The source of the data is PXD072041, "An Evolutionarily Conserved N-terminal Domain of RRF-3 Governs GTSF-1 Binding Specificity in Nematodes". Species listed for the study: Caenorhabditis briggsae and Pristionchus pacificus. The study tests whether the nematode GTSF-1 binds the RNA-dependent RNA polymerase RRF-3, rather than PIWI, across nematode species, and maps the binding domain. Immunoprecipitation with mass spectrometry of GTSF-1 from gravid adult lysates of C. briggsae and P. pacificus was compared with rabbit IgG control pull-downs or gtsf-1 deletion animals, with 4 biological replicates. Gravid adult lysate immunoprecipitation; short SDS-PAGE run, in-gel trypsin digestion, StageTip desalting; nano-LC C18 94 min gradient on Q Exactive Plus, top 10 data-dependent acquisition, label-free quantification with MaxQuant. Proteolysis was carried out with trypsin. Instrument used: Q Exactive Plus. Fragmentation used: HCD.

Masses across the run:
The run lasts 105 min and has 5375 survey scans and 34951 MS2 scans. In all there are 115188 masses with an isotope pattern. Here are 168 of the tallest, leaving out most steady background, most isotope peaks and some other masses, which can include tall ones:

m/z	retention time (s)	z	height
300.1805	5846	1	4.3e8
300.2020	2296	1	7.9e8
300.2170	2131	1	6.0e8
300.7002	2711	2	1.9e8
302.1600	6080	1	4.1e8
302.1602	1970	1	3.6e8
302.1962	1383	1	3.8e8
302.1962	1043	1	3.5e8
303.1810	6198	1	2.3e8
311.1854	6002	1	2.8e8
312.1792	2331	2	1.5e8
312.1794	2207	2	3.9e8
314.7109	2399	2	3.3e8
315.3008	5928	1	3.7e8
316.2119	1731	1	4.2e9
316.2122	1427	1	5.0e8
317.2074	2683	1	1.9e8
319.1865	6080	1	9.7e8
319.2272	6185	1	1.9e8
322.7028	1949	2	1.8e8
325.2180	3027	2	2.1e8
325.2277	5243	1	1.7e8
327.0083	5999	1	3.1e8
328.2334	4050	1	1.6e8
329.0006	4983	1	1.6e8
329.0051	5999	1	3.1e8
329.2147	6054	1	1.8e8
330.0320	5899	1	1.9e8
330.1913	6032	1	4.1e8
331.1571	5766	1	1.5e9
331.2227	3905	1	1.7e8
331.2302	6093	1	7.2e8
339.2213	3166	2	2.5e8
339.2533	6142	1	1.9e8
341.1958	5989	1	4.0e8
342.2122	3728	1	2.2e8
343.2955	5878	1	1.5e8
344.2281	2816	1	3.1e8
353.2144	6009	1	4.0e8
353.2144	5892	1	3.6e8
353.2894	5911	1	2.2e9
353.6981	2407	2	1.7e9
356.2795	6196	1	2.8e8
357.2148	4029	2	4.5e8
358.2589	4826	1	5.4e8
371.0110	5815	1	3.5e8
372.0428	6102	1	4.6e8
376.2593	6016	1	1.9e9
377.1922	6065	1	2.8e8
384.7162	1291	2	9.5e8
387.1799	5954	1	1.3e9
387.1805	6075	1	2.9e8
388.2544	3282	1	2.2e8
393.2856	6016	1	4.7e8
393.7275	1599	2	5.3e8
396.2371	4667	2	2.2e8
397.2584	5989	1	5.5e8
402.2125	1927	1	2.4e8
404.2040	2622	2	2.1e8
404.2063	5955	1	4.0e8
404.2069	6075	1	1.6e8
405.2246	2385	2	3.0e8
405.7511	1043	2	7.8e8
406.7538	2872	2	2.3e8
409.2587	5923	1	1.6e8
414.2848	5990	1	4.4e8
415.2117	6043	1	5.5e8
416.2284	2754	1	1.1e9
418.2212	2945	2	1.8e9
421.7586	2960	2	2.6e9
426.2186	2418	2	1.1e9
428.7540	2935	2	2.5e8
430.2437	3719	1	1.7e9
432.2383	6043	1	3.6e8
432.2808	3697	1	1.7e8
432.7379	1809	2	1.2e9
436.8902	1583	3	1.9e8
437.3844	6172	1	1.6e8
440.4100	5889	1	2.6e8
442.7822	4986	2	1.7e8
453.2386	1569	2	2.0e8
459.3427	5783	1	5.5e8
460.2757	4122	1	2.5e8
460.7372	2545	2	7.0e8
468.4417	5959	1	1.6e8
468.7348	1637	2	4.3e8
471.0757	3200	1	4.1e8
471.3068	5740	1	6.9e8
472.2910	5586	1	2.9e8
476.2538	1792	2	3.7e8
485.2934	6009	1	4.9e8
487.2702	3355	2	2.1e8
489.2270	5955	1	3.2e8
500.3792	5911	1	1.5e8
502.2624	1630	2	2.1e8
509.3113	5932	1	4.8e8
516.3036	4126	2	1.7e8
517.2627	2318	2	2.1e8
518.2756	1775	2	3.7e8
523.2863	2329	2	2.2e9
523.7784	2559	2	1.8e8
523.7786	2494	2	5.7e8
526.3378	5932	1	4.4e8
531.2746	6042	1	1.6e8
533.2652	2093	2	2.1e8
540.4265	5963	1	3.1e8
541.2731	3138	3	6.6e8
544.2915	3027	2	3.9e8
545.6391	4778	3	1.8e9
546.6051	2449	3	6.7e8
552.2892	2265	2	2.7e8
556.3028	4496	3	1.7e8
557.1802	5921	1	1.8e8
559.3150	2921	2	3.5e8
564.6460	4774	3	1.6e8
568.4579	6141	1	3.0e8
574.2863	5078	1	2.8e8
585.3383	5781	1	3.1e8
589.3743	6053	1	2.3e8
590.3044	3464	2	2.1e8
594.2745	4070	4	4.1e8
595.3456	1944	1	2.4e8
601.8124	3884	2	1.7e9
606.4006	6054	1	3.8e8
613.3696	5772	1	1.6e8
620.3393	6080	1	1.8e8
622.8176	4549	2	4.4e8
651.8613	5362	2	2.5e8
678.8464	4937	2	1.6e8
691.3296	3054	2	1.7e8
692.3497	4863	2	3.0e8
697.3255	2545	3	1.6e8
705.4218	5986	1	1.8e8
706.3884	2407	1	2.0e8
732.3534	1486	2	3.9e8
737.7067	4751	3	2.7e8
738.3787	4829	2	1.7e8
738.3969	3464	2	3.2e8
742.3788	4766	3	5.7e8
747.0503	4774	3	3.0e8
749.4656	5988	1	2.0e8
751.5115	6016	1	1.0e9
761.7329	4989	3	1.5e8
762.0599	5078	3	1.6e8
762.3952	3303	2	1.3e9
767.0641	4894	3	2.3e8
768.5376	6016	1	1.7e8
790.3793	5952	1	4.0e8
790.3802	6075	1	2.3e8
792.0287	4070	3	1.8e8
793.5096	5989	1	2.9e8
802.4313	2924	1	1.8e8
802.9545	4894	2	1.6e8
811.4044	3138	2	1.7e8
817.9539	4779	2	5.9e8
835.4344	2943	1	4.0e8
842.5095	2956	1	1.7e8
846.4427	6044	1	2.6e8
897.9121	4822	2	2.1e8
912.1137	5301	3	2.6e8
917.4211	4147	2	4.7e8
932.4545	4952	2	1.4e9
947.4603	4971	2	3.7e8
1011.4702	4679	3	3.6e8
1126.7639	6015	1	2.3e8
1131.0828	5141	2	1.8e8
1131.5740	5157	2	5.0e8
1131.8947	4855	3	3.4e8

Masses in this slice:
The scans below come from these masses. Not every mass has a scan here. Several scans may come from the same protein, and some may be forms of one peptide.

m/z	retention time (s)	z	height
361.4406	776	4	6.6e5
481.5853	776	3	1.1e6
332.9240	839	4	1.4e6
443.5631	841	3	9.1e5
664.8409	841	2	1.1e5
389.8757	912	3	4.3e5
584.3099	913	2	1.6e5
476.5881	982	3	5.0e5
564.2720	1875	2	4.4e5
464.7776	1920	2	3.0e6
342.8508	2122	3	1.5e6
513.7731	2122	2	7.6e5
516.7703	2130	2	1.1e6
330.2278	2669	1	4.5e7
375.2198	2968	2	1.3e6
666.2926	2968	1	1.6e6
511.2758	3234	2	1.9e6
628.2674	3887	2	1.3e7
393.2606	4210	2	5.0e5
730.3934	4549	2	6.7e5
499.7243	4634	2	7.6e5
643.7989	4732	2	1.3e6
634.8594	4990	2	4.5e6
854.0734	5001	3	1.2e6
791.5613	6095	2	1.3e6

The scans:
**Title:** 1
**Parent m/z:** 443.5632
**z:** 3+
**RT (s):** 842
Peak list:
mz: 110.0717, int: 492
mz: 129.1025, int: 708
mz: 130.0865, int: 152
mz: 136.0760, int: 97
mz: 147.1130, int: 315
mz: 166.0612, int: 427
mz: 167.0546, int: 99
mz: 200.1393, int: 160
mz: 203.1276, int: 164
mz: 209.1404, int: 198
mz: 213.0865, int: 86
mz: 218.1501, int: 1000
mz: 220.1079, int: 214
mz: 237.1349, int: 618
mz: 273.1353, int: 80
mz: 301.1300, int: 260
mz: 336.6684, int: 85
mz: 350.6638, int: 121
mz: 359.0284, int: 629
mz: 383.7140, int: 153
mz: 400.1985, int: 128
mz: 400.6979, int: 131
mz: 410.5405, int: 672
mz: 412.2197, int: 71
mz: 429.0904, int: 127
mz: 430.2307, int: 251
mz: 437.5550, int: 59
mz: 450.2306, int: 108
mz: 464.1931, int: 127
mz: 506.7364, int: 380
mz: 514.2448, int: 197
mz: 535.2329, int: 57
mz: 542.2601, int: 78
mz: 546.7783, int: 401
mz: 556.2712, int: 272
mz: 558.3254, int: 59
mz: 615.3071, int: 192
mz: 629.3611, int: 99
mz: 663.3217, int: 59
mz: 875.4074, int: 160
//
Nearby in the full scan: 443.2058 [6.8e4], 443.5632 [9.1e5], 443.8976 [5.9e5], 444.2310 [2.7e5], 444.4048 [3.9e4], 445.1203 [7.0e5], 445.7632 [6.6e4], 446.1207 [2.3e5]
Suggested sequence: VHYYHAKPDAK (99%)
Fragment annotation:
  147.1130 y1
  218.1501 y2
  430.2307 y4
  558.3254 y5
  629.3611 y6
  383.7140 y7(2+)
  546.7783 y9(2+)
  615.3071 y10(2+)
  410.5405 y10(3+)
  237.1349 b2
  400.1985 b3
  350.6638 b5(2+)
  450.2306 b7(2+)
  556.2712 b9(2+)
  129.1025 y1-18
  130.0865 y1-17
  200.1393 y2-18
  412.2197 y4-18
  209.1404 a2
  213.0865 PD internal
  273.1353 HY-28 internal
  301.1300 HY internal
  464.1931 HYY internal
  535.2329 YYHA internal
  110.0717 imm(H)
  136.0760 imm(Y)

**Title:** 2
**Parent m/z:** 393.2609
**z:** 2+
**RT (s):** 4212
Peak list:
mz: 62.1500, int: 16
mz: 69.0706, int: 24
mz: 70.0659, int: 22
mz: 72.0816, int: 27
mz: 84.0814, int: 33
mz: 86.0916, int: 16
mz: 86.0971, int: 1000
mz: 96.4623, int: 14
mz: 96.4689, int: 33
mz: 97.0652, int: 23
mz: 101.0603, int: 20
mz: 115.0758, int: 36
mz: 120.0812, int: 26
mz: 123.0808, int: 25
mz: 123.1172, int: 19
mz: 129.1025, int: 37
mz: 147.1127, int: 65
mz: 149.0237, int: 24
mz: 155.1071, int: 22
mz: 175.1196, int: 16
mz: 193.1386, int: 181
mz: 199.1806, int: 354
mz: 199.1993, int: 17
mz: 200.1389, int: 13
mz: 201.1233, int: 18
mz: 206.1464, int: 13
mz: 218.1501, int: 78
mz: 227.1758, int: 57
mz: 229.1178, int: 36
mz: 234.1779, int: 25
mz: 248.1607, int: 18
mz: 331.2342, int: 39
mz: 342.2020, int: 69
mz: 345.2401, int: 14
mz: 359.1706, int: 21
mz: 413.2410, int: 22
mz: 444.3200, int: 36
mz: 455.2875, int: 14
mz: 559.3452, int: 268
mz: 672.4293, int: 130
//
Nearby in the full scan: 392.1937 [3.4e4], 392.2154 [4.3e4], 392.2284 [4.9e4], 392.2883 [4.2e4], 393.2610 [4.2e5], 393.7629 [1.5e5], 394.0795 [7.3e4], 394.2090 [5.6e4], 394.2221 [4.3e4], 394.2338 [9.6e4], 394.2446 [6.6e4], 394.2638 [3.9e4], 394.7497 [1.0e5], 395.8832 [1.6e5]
Suggested sequence: IIDILAK (90%)
Fragment annotation:
  147.1127 y1
  218.1501 y2
  331.2342 y3
  444.3200 y4
  559.3452 y5
  672.4293 y6
  227.1758 b2
  342.2020 b3
  455.2875 b4
  129.1025 y1-18
  200.1389 y2-18
  201.1233 y2-17
  199.1806 a2
  229.1178 ID internal
  413.2410 DILA internal
  84.0814 imm(K-17)
  86.0971 imm(L/I)

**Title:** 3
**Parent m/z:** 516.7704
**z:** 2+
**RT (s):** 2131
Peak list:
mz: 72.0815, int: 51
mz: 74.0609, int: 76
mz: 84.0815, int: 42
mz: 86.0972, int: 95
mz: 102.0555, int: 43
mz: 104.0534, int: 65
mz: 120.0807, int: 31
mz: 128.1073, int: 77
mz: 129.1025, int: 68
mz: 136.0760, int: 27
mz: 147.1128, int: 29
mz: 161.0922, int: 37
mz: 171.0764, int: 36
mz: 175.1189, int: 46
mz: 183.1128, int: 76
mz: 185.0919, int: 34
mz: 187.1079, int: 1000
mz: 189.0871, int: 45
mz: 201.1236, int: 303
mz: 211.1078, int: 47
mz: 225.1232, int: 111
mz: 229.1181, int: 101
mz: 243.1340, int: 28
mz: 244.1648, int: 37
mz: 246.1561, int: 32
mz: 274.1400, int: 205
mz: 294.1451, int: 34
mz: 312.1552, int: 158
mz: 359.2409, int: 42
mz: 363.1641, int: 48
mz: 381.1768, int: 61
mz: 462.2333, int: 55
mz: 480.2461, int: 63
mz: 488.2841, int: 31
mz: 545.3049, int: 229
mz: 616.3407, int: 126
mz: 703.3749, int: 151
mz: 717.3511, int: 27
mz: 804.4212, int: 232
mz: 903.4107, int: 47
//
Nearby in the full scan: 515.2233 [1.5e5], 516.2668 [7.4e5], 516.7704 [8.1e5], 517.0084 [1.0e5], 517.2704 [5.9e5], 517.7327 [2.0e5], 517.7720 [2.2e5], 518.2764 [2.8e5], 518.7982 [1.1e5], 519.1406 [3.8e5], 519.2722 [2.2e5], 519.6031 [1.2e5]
Suggested sequence: EVTSAGELAR (99%)
Fragment annotation:
  175.1189 y1
  246.1561 y2
  359.2409 y3
  488.2841 y4
  545.3049 y5
  616.3407 y6
  703.3749 y7
  804.4212 y8
  229.1181 b2
  211.1078 b2-18
  312.1552 b3-18
  102.0555 a1
  201.1236 a2
  161.0922 TS-28 internal
  171.0764 TS-18 internal
  189.0871 TS internal
  225.1232 EL-18 internal
  243.1340 EL internal
  72.0815 imm(V)
  74.0609 imm(T)
  86.0972 imm(L/I)

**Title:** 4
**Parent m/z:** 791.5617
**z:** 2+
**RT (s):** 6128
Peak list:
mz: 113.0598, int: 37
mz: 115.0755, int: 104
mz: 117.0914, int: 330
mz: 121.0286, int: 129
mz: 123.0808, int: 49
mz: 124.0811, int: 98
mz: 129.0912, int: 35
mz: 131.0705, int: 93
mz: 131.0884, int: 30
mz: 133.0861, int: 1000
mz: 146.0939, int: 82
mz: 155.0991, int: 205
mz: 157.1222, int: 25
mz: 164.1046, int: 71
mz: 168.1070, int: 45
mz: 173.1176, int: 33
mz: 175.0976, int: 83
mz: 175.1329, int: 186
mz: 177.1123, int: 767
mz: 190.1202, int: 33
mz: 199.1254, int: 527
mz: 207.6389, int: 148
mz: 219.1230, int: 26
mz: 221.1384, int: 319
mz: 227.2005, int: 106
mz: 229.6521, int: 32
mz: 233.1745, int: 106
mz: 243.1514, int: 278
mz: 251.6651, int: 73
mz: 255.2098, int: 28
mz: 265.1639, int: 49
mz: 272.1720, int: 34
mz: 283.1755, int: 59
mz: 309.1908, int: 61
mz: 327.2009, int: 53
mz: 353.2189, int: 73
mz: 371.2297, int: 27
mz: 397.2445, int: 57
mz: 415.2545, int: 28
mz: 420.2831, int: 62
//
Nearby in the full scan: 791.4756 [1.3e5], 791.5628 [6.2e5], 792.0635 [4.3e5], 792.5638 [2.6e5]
Suggested sequence: no confident match

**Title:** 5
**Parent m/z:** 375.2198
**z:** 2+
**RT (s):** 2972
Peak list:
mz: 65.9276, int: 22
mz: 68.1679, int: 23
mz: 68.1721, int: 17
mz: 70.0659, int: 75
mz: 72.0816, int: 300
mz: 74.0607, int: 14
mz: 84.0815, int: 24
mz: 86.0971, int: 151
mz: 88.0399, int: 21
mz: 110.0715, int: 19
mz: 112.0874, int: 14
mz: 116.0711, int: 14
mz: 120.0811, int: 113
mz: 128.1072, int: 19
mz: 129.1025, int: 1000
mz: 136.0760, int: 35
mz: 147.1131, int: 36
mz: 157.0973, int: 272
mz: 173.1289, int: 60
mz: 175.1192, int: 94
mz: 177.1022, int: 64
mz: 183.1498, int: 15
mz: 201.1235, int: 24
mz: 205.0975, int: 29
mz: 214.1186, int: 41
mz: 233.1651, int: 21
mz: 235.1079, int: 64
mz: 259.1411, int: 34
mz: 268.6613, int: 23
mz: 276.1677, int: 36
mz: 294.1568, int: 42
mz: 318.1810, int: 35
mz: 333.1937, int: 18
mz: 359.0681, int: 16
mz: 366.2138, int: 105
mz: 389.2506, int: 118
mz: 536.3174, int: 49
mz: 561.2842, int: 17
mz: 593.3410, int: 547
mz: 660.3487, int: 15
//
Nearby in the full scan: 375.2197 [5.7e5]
Suggested sequence: GVGFITR (80%) or none of these (20%)
Fragment annotation:
  175.1192 y1
  276.1677 y2
  389.2506 y3
  536.3174 y4
  268.6613 y4(2+)
  593.3410 y5
  157.0973 b2
  214.1186 b3
  259.1411 y2-17
  129.1025 a2
  366.2138 prec-18(2+)
  177.1022 GF-28 internal
  205.0975 GF internal
  318.1810 GFI internal
  72.0816 imm(V)
  74.0607 imm(T)
  86.0971 imm(L/I)
  112.0874 imm(R-17)
  120.0811 imm(F)

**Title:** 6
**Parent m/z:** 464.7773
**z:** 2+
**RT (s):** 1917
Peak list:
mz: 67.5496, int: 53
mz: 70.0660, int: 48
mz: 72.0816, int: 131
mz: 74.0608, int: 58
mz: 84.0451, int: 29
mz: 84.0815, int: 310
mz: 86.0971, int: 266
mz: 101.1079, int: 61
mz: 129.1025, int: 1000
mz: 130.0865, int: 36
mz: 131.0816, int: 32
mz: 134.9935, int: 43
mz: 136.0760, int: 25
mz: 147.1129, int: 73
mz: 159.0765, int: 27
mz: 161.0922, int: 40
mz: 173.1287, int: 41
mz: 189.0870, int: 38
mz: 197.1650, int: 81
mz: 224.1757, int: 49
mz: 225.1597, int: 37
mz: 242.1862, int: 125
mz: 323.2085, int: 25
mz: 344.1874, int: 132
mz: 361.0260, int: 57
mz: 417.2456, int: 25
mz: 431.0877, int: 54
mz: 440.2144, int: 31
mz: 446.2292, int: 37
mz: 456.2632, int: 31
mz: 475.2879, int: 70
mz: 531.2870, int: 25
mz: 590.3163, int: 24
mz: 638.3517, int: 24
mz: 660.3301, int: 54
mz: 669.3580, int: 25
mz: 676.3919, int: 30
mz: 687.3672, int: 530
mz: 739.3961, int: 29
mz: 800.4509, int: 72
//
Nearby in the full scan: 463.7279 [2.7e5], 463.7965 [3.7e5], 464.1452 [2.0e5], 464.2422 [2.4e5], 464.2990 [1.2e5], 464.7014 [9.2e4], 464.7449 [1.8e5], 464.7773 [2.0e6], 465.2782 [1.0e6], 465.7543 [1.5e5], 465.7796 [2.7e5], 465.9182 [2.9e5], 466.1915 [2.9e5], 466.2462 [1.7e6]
Suggested sequence: KLPDGGLTK (99%)
Fragment annotation:
  147.1129 y1
  475.2879 y5
  590.3163 y6
  687.3672 y7
  344.1874 y7(2+)
  800.4509 y8
  242.1862 b2
  129.1025 y1-18
  130.0865 y1-17
  669.3580 y7-18
  224.1757 b2-18
  225.1597 b2-17
  101.1079 a1
  456.2632 prec-17(2+)
  440.2144 PDGGL internal
  70.0660 imm(P)
  74.0608 imm(T)
  84.0815 imm(K-17)
  86.0971 imm(L/I)

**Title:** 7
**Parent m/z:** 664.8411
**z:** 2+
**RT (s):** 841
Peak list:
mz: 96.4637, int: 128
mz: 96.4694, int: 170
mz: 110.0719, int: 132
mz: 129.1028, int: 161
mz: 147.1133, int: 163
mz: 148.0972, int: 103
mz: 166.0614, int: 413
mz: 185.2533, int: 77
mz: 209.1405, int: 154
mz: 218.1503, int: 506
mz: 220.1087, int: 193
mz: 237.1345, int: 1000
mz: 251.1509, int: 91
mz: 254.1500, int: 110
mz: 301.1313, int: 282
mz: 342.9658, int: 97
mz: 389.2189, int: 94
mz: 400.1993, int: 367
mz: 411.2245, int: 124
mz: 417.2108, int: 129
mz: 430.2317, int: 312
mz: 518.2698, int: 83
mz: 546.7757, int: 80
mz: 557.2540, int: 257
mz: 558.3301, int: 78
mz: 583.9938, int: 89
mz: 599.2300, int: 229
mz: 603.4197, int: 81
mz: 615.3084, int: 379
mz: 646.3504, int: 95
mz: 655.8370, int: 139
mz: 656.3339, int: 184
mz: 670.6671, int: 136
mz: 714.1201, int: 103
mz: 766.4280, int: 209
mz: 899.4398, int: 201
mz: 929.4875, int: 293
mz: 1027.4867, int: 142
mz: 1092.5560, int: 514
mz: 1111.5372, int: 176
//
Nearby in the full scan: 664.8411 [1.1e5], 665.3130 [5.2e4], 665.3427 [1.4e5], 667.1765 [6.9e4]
The same neutral mass as scan 1, at another charge and at about the same time. Recurring here: that scan's b2, b3, y1, y2, y4, y5, y9(2+) and y10(2+).
Suggested sequence: VHYYHAKPDAK (99%)
Fragment annotation:
  147.1133 y1
  218.1503 y2
  430.2317 y4
  558.3301 y5
  766.4280 y7
  929.4875 y8
  1092.5560 y9
  546.7757 y9(2+)
  615.3084 y10(2+)
  237.1345 b2
  400.1993 b3
  1111.5372 b9
  129.1028 y1-18
  209.1405 a2
  655.8370 prec-18(2+)
  656.3339 prec-17(2+)
  301.1313 HY internal
  110.0719 imm(H)

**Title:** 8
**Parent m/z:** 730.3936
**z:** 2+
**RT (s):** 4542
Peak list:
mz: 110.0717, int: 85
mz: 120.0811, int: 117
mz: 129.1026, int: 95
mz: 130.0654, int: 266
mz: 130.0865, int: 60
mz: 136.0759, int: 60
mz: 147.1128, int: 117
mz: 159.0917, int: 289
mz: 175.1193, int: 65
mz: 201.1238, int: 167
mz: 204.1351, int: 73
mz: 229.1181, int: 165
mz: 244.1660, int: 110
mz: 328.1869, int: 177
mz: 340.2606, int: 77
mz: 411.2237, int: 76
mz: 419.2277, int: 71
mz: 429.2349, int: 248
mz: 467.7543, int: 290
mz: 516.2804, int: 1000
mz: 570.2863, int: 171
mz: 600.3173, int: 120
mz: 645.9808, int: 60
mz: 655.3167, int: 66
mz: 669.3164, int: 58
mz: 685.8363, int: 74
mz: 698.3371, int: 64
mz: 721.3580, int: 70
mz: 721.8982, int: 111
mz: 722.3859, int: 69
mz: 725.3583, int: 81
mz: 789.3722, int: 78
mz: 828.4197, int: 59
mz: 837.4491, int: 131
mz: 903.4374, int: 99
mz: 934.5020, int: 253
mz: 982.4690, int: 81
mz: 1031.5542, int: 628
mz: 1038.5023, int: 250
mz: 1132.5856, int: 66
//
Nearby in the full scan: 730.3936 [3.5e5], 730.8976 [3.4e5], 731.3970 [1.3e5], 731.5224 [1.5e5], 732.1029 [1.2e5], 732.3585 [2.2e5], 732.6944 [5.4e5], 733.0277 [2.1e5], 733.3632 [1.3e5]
Suggested sequence: LDVTPPPGLPGPDGK (98%)
Fragment annotation:
  147.1128 y1
  204.1351 y2
  570.2863 y6
  837.4491 y9
  419.2277 y9(2+)
  934.5020 y10
  467.7543 y10(2+)
  1031.5542 y11
  516.2804 y11(2+)
  229.1181 b2
  328.1869 b3
  429.2349 b4
  129.1026 y1-18
  130.0865 y1-17
  722.3859 y8-18
  411.2237 b4-18
  201.1238 a2

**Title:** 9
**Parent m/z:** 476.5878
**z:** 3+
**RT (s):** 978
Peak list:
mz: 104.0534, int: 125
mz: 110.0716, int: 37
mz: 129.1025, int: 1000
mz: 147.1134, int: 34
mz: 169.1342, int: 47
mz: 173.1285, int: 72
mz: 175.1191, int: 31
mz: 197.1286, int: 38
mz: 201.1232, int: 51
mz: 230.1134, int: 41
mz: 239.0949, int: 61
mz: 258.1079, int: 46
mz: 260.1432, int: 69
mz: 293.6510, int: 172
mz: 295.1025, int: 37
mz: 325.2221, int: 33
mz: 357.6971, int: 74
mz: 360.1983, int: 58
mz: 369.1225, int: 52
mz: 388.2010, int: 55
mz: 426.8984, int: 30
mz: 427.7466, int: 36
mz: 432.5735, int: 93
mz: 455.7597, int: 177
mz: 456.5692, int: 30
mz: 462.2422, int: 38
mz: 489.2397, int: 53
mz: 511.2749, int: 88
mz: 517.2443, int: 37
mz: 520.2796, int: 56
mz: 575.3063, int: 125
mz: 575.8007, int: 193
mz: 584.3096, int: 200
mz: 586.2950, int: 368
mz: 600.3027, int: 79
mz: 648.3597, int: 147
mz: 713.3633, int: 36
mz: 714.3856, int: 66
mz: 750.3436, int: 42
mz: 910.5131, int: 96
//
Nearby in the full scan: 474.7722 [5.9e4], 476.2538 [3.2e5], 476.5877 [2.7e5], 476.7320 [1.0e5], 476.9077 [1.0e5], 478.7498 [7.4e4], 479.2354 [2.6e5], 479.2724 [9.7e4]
Suggested sequence: MKQEPVKPEQGR selected as M+1 (99%)
Fragment annotation:
  175.1191 y1
  360.1983 y3
  489.2397 y4
  586.2950 y5
  293.6510 y5(2+)
  714.3856 y6
  357.6971 y6(2+)
  910.5131 y8
  455.7597 y8(2+)
  520.2796 y9(2+)
  584.3096 y10(2+)
  648.3597 y11(2+)
  432.5735 y11(3+)
  260.1432 b2
  388.2010 b3
  517.2443 b4
  713.3633 b6
  511.2749 y9-18(2+)
  575.3063 y10-18(2+)
  575.8007 y10-17(2+)
  169.1342 PV-28 internal
  197.1286 PV internal
  230.1134 QE-28 internal
  258.1079 QE internal
  325.2221 PVK internal
  104.0534 imm(M)

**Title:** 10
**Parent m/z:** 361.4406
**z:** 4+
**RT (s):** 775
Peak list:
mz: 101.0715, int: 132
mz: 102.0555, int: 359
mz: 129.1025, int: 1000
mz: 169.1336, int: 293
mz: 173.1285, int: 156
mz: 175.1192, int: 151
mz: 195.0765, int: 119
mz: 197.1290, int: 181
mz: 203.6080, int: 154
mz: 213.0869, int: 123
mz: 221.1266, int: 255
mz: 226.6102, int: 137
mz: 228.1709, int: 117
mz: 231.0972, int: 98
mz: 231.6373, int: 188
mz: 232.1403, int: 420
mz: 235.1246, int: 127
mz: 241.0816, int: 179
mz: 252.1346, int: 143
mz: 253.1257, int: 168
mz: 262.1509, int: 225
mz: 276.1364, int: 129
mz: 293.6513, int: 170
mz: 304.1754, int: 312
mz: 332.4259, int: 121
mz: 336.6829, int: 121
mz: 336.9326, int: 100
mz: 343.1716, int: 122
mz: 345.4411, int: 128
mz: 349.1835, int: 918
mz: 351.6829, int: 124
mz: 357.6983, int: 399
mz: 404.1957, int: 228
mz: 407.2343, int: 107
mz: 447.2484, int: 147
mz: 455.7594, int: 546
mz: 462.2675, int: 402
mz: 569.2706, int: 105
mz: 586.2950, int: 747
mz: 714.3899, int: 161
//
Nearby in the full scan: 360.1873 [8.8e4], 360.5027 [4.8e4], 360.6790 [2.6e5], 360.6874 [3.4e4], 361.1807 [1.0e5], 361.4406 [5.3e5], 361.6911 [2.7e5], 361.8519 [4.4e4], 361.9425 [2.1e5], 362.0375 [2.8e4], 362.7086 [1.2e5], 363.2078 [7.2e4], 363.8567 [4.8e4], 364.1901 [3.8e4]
Suggested sequence: M(ox)KQEPVKPEQGR (99%)
Fragment annotation:
  175.1192 y1
  232.1403 y2
  586.2950 y5
  293.6513 y5(2+)
  714.3899 y6
  357.6983 y6(2+)
  407.2343 y7(2+)
  455.7594 y8(2+)
  304.1754 y8(3+)
  276.1364 b2
  404.1957 b3
  343.1716 y3-17
  569.2706 y5-17
  349.1835 y6-17(2+)
  447.2484 y8-17(2+)
  345.4411 prec-64(4+)
  169.1336 PV-28 internal
  197.1290 PV internal
  228.1709 VK internal
  101.0715 imm(Q)
  102.0555 imm(E)

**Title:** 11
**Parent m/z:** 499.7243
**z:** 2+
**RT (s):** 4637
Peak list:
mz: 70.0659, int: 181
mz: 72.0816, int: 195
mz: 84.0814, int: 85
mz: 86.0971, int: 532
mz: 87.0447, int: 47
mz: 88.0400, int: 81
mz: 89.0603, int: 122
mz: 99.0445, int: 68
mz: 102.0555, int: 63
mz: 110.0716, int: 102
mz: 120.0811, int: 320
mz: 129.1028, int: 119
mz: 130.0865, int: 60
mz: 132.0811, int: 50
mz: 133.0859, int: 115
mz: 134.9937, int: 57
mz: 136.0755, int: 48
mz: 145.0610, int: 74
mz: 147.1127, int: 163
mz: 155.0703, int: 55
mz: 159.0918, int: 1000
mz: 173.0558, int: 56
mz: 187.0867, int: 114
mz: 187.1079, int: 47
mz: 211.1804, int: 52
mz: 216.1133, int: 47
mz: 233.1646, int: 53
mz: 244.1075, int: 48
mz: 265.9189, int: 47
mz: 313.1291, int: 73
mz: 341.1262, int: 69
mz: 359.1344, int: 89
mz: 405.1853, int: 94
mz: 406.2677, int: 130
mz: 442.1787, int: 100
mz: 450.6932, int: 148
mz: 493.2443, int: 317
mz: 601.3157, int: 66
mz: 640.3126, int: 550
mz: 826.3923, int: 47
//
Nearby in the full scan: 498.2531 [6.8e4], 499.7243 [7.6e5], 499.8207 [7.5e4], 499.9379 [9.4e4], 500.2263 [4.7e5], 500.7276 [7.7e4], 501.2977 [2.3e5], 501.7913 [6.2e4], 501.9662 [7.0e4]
Suggested sequence: DGWFGTGMK (99%)
Fragment annotation:
  147.1127 y1
  493.2443 y5
  640.3126 y6
  826.3923 y7
  173.0558 b2
  359.1344 b3
  129.1028 y1-18
  130.0865 y1-17
  405.1853 y7-17(2+)
  341.1262 b3-18
  88.0400 a1
  145.0610 a2
  216.1133 GW-28 internal
  244.1075 GW internal
  84.0814 imm(K-17)
  120.0811 imm(F)
  159.0918 imm(W)

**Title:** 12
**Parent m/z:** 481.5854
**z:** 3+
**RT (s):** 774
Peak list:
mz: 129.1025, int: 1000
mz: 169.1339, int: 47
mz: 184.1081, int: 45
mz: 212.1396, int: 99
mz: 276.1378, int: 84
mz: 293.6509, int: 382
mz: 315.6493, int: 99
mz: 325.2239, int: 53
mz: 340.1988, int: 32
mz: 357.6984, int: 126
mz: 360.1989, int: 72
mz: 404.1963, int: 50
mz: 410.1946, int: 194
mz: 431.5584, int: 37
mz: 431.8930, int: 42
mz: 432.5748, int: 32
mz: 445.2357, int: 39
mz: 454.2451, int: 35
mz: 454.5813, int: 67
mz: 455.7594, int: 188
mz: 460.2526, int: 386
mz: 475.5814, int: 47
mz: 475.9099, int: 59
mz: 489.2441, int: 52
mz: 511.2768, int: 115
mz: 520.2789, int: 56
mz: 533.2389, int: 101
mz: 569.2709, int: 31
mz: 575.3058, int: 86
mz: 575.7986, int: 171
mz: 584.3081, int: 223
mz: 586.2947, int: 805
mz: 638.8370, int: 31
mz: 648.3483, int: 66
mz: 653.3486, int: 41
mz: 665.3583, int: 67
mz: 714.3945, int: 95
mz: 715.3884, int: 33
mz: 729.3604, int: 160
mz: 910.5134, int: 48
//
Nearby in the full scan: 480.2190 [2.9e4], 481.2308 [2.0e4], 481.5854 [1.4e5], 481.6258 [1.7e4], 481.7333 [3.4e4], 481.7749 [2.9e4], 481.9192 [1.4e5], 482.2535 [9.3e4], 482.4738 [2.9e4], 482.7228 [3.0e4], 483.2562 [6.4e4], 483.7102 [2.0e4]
Same neutral mass as scan 10, in a different charge state and at about the same time. The peaks in common include that scan's b2, b3, y5, y5(2+), y6, y6(2+) and y8(2+).
Suggested sequence: M(ox)KQEPVKPEQGR (99%)
Fragment annotation:
  360.1989 y3
  489.2441 y4
  586.2947 y5
  293.6509 y5(2+)
  714.3945 y6
  357.6984 y6(2+)
  910.5134 y8
  455.7594 y8(2+)
  520.2789 y9(2+)
  584.3081 y10(2+)
  432.5748 y11(3+)
  276.1378 b2
  404.1963 b3
  533.2389 b4
  315.6493 b5(2+)
  729.3604 b6
  569.2709 y5-17
  511.2768 y9-18(2+)
  575.3058 y10-18(2+)
  575.7986 y10-17(2+)
  212.1396 b2-64
  340.1988 b3-64
  665.3583 b6-64
  460.2526 prec-64(3+)
  475.5814 prec-18(3+)
  475.9099 prec-17(3+)
  325.2239 PVK internal

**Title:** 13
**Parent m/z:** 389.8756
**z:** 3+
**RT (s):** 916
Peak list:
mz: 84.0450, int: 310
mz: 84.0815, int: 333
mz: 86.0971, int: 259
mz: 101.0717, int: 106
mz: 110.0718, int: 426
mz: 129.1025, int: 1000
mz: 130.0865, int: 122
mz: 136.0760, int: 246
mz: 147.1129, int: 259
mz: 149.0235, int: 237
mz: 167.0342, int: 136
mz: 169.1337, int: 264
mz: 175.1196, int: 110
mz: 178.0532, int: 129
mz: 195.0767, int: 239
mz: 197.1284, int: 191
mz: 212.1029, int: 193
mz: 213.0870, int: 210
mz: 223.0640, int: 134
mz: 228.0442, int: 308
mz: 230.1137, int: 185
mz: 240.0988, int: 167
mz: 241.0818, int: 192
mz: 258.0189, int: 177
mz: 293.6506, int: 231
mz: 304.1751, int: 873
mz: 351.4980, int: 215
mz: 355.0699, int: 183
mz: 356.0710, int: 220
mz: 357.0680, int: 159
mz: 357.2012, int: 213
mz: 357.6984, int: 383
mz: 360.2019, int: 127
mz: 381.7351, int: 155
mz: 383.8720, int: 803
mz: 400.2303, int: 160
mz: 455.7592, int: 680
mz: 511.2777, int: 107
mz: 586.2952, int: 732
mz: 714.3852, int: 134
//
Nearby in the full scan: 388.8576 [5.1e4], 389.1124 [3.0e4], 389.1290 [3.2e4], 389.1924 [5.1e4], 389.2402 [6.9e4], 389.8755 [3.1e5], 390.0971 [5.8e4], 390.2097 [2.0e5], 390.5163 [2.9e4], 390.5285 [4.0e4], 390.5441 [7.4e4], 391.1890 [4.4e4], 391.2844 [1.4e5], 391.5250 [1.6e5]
Compared with scan 10, this peptide measures about 275.13 Da lighter. Recurring here: scan 10's y1, y5, y5(2+), y6, y6(2+), y8(2+) and y8(3+).
Suggested sequence: QEPVKPEQGR (99%)
Fragment annotation:
  175.1196 y1
  360.2019 y3
  586.2952 y5
  293.6506 y5(2+)
  714.3852 y6
  357.6984 y6(2+)
  455.7592 y8(2+)
  304.1751 y8(3+)
  511.2777 y9-18(2+)
  240.0988 b2-18
  241.0818 b2-17
  101.0717 a1
  230.1137 a2
  383.8720 prec-18(3+)
  84.0450 imm(E-18)
  84.0815 imm(K-17)

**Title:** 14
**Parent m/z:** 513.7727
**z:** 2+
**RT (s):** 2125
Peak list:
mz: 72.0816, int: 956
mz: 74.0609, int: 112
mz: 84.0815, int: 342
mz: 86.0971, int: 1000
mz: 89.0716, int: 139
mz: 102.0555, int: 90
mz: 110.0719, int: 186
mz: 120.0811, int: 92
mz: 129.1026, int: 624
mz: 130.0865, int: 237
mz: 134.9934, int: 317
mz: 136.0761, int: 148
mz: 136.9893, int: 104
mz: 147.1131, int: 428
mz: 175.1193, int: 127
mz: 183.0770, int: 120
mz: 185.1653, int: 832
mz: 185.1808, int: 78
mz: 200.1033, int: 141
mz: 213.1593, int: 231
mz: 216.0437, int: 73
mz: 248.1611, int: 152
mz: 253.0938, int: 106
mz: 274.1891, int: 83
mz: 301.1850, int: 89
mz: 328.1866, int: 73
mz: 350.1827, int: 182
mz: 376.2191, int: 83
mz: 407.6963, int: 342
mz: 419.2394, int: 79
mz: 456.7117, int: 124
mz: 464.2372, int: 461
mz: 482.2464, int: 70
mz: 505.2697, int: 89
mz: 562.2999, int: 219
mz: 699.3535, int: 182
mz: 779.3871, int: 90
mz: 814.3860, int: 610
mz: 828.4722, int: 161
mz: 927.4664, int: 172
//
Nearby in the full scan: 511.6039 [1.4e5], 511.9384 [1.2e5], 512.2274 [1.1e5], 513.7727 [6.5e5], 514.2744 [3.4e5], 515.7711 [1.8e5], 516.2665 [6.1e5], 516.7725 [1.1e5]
Suggested sequence: VLDHWQTK (99%)
Fragment annotation:
  147.1131 y1
  248.1611 y2
  376.2191 y3
  562.2999 y4
  699.3535 y5
  350.1827 y5(2+)
  814.3860 y6
  407.6963 y6(2+)
  927.4664 y7
  464.2372 y7(2+)
  213.1593 b2
  328.1866 b3
  779.3871 b6
  129.1026 y1-18
  130.0865 y1-17
  185.1653 a2
  253.0938 DH internal
  72.0816 imm(V)
  74.0609 imm(T)
  84.0815 imm(K-17)
  86.0971 imm(L/I)
  110.0719 imm(H)

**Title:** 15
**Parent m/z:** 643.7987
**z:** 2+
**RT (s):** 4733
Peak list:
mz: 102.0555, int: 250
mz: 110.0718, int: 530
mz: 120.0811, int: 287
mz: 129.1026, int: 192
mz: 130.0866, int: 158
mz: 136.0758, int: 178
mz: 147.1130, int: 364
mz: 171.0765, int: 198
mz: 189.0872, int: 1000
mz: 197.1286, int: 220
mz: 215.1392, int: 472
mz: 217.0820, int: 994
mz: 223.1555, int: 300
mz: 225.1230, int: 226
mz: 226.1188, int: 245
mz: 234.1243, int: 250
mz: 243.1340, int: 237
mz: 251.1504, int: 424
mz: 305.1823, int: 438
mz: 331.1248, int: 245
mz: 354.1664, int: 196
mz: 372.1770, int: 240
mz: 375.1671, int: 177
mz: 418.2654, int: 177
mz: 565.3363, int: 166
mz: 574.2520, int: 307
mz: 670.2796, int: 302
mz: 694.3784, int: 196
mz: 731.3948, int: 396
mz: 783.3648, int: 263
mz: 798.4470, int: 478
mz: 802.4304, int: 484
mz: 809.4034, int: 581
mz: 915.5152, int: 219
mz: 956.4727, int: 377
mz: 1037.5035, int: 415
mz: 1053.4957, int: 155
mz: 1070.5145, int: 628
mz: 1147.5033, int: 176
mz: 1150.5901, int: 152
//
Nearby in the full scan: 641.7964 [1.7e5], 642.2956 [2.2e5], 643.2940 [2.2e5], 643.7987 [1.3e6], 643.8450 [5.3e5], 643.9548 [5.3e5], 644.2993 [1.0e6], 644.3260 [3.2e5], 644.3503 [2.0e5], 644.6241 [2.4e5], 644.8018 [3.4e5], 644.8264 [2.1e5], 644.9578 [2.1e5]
Suggested sequence: SENFDEFLSAK (99%)
Fragment annotation:
  147.1130 y1
  305.1823 y3
  418.2654 y4
  565.3363 y5
  694.3784 y6
  809.4034 y7
  956.4727 y8
  1070.5145 y9
  217.0820 b2
  331.1248 b3
  129.1026 y1-18
  130.0866 y1-17
  1053.4957 y9-17
  189.0872 a2
  102.0555 imm(E)
  120.0811 imm(F)

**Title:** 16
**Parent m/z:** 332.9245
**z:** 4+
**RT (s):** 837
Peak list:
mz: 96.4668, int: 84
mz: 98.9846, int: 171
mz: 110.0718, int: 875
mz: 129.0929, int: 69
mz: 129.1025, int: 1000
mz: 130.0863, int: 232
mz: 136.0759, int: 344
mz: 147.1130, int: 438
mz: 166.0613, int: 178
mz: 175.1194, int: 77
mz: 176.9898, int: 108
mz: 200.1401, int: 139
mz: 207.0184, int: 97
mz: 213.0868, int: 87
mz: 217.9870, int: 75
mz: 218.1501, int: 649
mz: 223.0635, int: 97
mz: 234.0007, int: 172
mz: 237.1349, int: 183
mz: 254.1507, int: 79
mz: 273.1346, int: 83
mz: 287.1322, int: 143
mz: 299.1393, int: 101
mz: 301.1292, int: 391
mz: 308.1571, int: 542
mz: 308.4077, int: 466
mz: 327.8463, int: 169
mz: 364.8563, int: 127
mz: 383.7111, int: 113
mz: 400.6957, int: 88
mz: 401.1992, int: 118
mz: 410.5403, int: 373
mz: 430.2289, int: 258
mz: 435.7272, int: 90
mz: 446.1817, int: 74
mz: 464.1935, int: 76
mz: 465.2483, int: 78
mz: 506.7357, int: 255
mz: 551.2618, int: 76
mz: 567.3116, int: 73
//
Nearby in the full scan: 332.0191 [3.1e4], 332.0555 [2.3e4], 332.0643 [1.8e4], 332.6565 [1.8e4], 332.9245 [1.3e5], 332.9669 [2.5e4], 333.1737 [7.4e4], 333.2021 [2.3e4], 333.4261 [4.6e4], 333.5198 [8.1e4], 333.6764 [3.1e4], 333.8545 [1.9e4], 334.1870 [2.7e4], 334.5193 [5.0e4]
The same neutral mass as scan 1, at another charge and at about the same time. Recurring here: that scan's b2, y1, y2, y4, y7(2+) and y10(3+).
Suggested sequence: VHYYHAKPDAK (99%)
Fragment annotation:
  147.1130 y1
  218.1501 y2
  430.2289 y4
  383.7111 y7(2+)
  465.2483 y8(2+)
  364.8563 y9(3+)
  410.5403 y10(3+)
  308.1571 y10(4+)
  237.1349 b2
  129.1025 y1-18
  130.0863 y1-17
  200.1401 y2-18
  213.0868 PD internal
  273.1346 HY-28 internal
  301.1292 HY internal
  464.1935 HYY internal
  110.0718 imm(H)
  136.0759 imm(Y)
  308.4077 y10(4+) M+1

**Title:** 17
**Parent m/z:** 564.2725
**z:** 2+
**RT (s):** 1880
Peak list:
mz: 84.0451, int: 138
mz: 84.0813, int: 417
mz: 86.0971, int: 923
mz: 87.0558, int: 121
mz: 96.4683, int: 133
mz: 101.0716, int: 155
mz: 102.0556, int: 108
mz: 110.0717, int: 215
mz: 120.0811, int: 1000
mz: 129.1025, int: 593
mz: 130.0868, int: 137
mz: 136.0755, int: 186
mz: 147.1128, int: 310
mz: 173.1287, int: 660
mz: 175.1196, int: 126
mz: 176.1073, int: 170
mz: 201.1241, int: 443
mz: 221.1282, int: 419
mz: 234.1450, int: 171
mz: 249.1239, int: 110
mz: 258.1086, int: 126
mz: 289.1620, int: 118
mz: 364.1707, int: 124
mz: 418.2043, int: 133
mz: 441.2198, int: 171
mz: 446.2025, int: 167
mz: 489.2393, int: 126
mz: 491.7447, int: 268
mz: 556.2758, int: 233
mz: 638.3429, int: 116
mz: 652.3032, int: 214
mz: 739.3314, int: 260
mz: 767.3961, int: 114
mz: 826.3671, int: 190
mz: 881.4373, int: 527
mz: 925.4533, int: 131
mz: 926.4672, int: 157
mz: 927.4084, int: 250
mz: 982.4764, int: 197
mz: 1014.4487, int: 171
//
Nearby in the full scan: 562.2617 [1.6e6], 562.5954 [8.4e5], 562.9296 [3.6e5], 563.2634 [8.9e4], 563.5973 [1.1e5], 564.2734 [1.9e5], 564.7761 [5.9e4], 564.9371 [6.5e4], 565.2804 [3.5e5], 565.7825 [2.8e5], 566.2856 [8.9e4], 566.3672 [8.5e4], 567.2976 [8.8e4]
Suggested sequence: LSTSSYAENR (99%)
Fragment annotation:
  175.1196 y1
  289.1620 y2
  418.2043 y3
  489.2393 y4
  652.3032 y5
  739.3314 y6
  826.3671 y7
  927.4084 y8
  1014.4487 y9
  201.1241 b2
  173.1287 a2
  84.0451 imm(E-18)
  86.0971 imm(L/I)
  87.0558 imm(N)
  102.0556 imm(E)
  136.0755 imm(Y)

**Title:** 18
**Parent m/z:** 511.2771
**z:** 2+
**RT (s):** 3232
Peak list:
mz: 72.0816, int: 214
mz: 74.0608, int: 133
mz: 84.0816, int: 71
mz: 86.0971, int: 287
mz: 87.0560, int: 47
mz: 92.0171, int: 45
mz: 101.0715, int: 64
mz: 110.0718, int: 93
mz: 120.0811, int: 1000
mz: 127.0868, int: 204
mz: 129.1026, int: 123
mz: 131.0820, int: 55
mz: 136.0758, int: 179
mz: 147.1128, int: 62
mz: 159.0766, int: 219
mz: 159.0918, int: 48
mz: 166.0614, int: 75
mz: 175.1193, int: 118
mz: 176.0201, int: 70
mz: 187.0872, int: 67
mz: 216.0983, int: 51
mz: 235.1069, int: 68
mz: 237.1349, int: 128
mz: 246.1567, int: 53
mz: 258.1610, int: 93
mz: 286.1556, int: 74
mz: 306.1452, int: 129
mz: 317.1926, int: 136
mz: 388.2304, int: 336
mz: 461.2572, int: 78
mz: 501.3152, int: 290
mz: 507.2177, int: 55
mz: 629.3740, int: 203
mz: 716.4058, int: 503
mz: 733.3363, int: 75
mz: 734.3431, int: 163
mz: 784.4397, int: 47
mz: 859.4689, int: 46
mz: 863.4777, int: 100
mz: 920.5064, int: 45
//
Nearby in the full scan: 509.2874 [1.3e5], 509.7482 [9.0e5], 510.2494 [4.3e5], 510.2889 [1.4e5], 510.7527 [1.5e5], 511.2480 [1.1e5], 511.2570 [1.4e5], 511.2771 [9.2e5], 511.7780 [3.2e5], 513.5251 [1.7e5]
Suggested sequence: TGFSQLAAAR (99%)
Fragment annotation:
  175.1193 y1
  246.1567 y2
  317.1926 y3
  388.2304 y4
  501.3152 y5
  629.3740 y6
  716.4058 y7
  863.4777 y8
  159.0766 b2
  306.1452 b3
  74.0608 a1
  131.0820 a2
  216.0983 SQ internal
  235.1069 FS internal
  86.0971 imm(L/I)
  101.0715 imm(Q)
  120.0811 imm(F)

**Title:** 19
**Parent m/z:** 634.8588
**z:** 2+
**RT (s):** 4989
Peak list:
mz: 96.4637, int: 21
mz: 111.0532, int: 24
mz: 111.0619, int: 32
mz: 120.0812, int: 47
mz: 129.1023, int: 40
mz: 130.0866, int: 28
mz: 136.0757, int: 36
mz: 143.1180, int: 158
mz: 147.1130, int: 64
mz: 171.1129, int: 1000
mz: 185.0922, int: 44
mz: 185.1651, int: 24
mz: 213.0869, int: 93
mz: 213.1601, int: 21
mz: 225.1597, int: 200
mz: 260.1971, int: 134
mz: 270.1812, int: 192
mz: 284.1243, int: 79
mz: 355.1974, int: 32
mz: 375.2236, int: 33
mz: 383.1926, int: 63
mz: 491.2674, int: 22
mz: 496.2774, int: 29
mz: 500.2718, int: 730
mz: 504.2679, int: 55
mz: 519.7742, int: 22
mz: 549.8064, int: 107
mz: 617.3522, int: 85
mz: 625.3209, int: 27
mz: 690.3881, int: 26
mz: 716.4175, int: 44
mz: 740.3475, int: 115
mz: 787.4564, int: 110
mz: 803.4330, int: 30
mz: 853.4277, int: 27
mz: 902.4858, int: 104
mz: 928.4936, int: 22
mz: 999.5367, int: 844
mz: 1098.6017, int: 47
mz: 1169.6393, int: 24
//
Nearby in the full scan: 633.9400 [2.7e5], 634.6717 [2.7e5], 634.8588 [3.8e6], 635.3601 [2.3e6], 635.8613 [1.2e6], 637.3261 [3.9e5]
Suggested sequence: VAVPDAVLEDLK (99%)
Fragment annotation:
  147.1130 y1
  260.1971 y2
  375.2236 y3
  504.2679 y4
  617.3522 y5
  716.4175 y6
  787.4564 y7
  902.4858 y8
  999.5367 y9
  500.2718 y9(2+)
  1098.6017 y10
  549.8064 y10(2+)
  1169.6393 y11
  171.1129 b2
  270.1812 b3
  129.1023 y1-18
  130.0866 y1-17
  491.2674 y9-18(2+)
  143.1180 a2
  185.0922 PD-28 internal
  185.1651 VL-28 internal
  213.0869 PD internal
  213.1601 VL internal
  284.1243 PDA internal
  383.1926 AVPD internal
  496.2774 PDAVL internal
  625.3209 PDAVLE internal

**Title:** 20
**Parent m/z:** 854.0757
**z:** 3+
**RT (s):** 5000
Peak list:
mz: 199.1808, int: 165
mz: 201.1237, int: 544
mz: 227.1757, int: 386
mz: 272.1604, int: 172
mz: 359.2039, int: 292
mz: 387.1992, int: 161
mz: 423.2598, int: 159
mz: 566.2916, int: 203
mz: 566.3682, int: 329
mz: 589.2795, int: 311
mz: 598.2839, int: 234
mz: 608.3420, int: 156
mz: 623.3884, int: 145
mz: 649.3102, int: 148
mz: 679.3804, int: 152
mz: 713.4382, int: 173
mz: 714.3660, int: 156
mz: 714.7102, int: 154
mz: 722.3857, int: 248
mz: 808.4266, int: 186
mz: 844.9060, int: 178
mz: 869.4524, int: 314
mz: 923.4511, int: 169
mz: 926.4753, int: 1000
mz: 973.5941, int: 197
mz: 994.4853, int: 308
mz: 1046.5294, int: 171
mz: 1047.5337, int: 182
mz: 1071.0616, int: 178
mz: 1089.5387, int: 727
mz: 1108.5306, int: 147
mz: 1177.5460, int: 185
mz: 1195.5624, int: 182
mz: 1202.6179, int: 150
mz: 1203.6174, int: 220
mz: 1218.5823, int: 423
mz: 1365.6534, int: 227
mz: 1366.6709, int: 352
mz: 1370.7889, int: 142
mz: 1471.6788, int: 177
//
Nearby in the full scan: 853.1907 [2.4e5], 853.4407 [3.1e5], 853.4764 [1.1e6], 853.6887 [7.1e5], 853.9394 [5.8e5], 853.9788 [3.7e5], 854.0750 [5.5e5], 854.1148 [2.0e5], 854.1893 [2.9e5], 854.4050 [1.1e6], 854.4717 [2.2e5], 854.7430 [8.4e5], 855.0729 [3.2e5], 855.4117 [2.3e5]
Suggested sequence: ISHEVLEDANSFEYGFNANYLK (99%)
Fragment annotation:
  423.2598 y3
  608.3420 y5
  722.3857 y6
  869.4524 y7
  926.4753 y8
  1089.5387 y9
  1218.5823 y10
  1365.6534 y11
  201.1237 b2
  566.2916 b5
  679.3804 b6
  808.4266 b7
  923.4511 b8
  994.4853 b9
  1108.5306 b10
  1195.5624 b11
  598.2839 b11(2+)
  1471.6788 b13
  1177.5460 b11-18
  589.2795 b11-18(2+)

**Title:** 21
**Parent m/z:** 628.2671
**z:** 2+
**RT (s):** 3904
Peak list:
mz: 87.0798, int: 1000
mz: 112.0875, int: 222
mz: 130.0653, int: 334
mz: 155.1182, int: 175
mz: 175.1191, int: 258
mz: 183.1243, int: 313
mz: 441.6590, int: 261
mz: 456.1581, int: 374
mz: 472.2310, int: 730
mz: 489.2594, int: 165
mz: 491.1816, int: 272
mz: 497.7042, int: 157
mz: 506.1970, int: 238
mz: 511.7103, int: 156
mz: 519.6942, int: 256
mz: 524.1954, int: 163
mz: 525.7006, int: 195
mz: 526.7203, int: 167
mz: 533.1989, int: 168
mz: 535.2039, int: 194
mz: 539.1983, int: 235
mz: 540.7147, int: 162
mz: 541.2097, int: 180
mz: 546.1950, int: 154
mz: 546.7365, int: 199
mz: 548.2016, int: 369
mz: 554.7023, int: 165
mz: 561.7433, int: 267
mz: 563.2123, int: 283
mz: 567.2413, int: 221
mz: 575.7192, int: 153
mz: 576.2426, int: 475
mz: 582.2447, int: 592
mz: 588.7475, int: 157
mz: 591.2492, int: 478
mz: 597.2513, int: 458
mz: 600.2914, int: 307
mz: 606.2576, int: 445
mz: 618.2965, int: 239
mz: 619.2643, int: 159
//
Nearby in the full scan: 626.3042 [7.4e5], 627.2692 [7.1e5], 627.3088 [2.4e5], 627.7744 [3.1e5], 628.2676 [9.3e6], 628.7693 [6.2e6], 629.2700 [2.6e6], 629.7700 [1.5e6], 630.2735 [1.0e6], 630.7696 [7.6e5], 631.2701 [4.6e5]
Suggested sequence: unidentified

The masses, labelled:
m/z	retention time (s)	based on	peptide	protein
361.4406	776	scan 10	M(ox)KQEPVKPEQGR	Rho-1 (A0A2A6BHN5)
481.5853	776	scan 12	M(ox)KQEPVKPEQGR	Rho-1 (A0A2A6BHN5)
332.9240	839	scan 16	VHYYHAKPDAK	microsomal epoxide hydrolase (A0A2A6CGK9)
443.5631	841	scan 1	VHYYHAKPDAK	microsomal epoxide hydrolase (A0A2A6CGK9)
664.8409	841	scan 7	VHYYHAKPDAK	microsomal epoxide hydrolase (A0A2A6CGK9)
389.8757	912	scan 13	QEPVKPEQGR	Rho-1 (A0A2A6BHN5)
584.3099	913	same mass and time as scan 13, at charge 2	QEPVKPEQGR	Rho-1 (A0A2A6BHN5)
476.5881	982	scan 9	MKQEPVKPEQGR selected as M+1	Rho-1 (A0A2A6BHN5)
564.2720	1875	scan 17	LSTSSYAENR	Uncharacterized protein (A0A2A6BRI9)
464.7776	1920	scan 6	KLPDGGLTK	microsomal epoxide hydrolase (A0A2A6CGK9)
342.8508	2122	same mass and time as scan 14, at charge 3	VLDHWQTK	microsomal epoxide hydrolase (A0A2A6CGK9)
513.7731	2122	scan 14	VLDHWQTK	microsomal epoxide hydrolase (A0A2A6CGK9)
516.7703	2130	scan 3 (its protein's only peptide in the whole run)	EVTSAGELAR	N-terminal methionine N(alpha)-acetyltransferase NatE (A0A2A6CFQ1) (rests on one peptide)
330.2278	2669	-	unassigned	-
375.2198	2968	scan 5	GVGFITR (uncertain)	Lbp-3 (A0A2A6CL77), if the peptide is right
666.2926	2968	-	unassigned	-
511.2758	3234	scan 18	TGFSQLAAAR	microsomal epoxide hydrolase (A0A2A6CGK9)
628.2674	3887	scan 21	unassigned	-
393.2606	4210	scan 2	IIDILAK	Uncharacterized protein (A0A2A6BRI9)
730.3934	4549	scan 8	LDVTPPPGLPGPDGK	NADH dehydrogenase [ubiquinone] 1 alpha subcomplex subunit 7 (A0A8R1Z9J5)
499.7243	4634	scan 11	DGWFGTGMK	microsomal epoxide hydrolase (A0A2A6CGK9)
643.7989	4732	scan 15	SENFDEFLSAK	Lbp-3 (A0A2A6CL77)
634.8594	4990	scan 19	VAVPDAVLEDLK	microsomal epoxide hydrolase (A0A2A6CGK9)
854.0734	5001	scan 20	ISHEVLEDANSFEYGFNANYLK	microsomal epoxide hydrolase (A0A2A6CGK9)
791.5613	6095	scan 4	unassigned	-

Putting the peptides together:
- Scans 1, 6, 7, 11, 14, 16, 18, 19 and 20: 7 peptides of microsomal epoxide hydrolase (WBGene00097643, A0A2A6CGK9, Pristionchus pacificus). These scans cover residues 39-47, 59-70, 78-99, 101-108, 133-143, 206-215 and 348-356 of its 493 residues.
- Scans 2 and 17: 2 peptides of Uncharacterized protein (WBGene00280250, A0A2A6BRI9, Pristionchus pacificus). These scans cover residues 939-955 of its 1800 residues.
- Scans 9, 10, 12 and 13: 2 peptides of Rho-1 (WBGene00091132, A0A2A6BHN5, Pristionchus pacificus). These scans cover residues 134-145 of its 192 residues.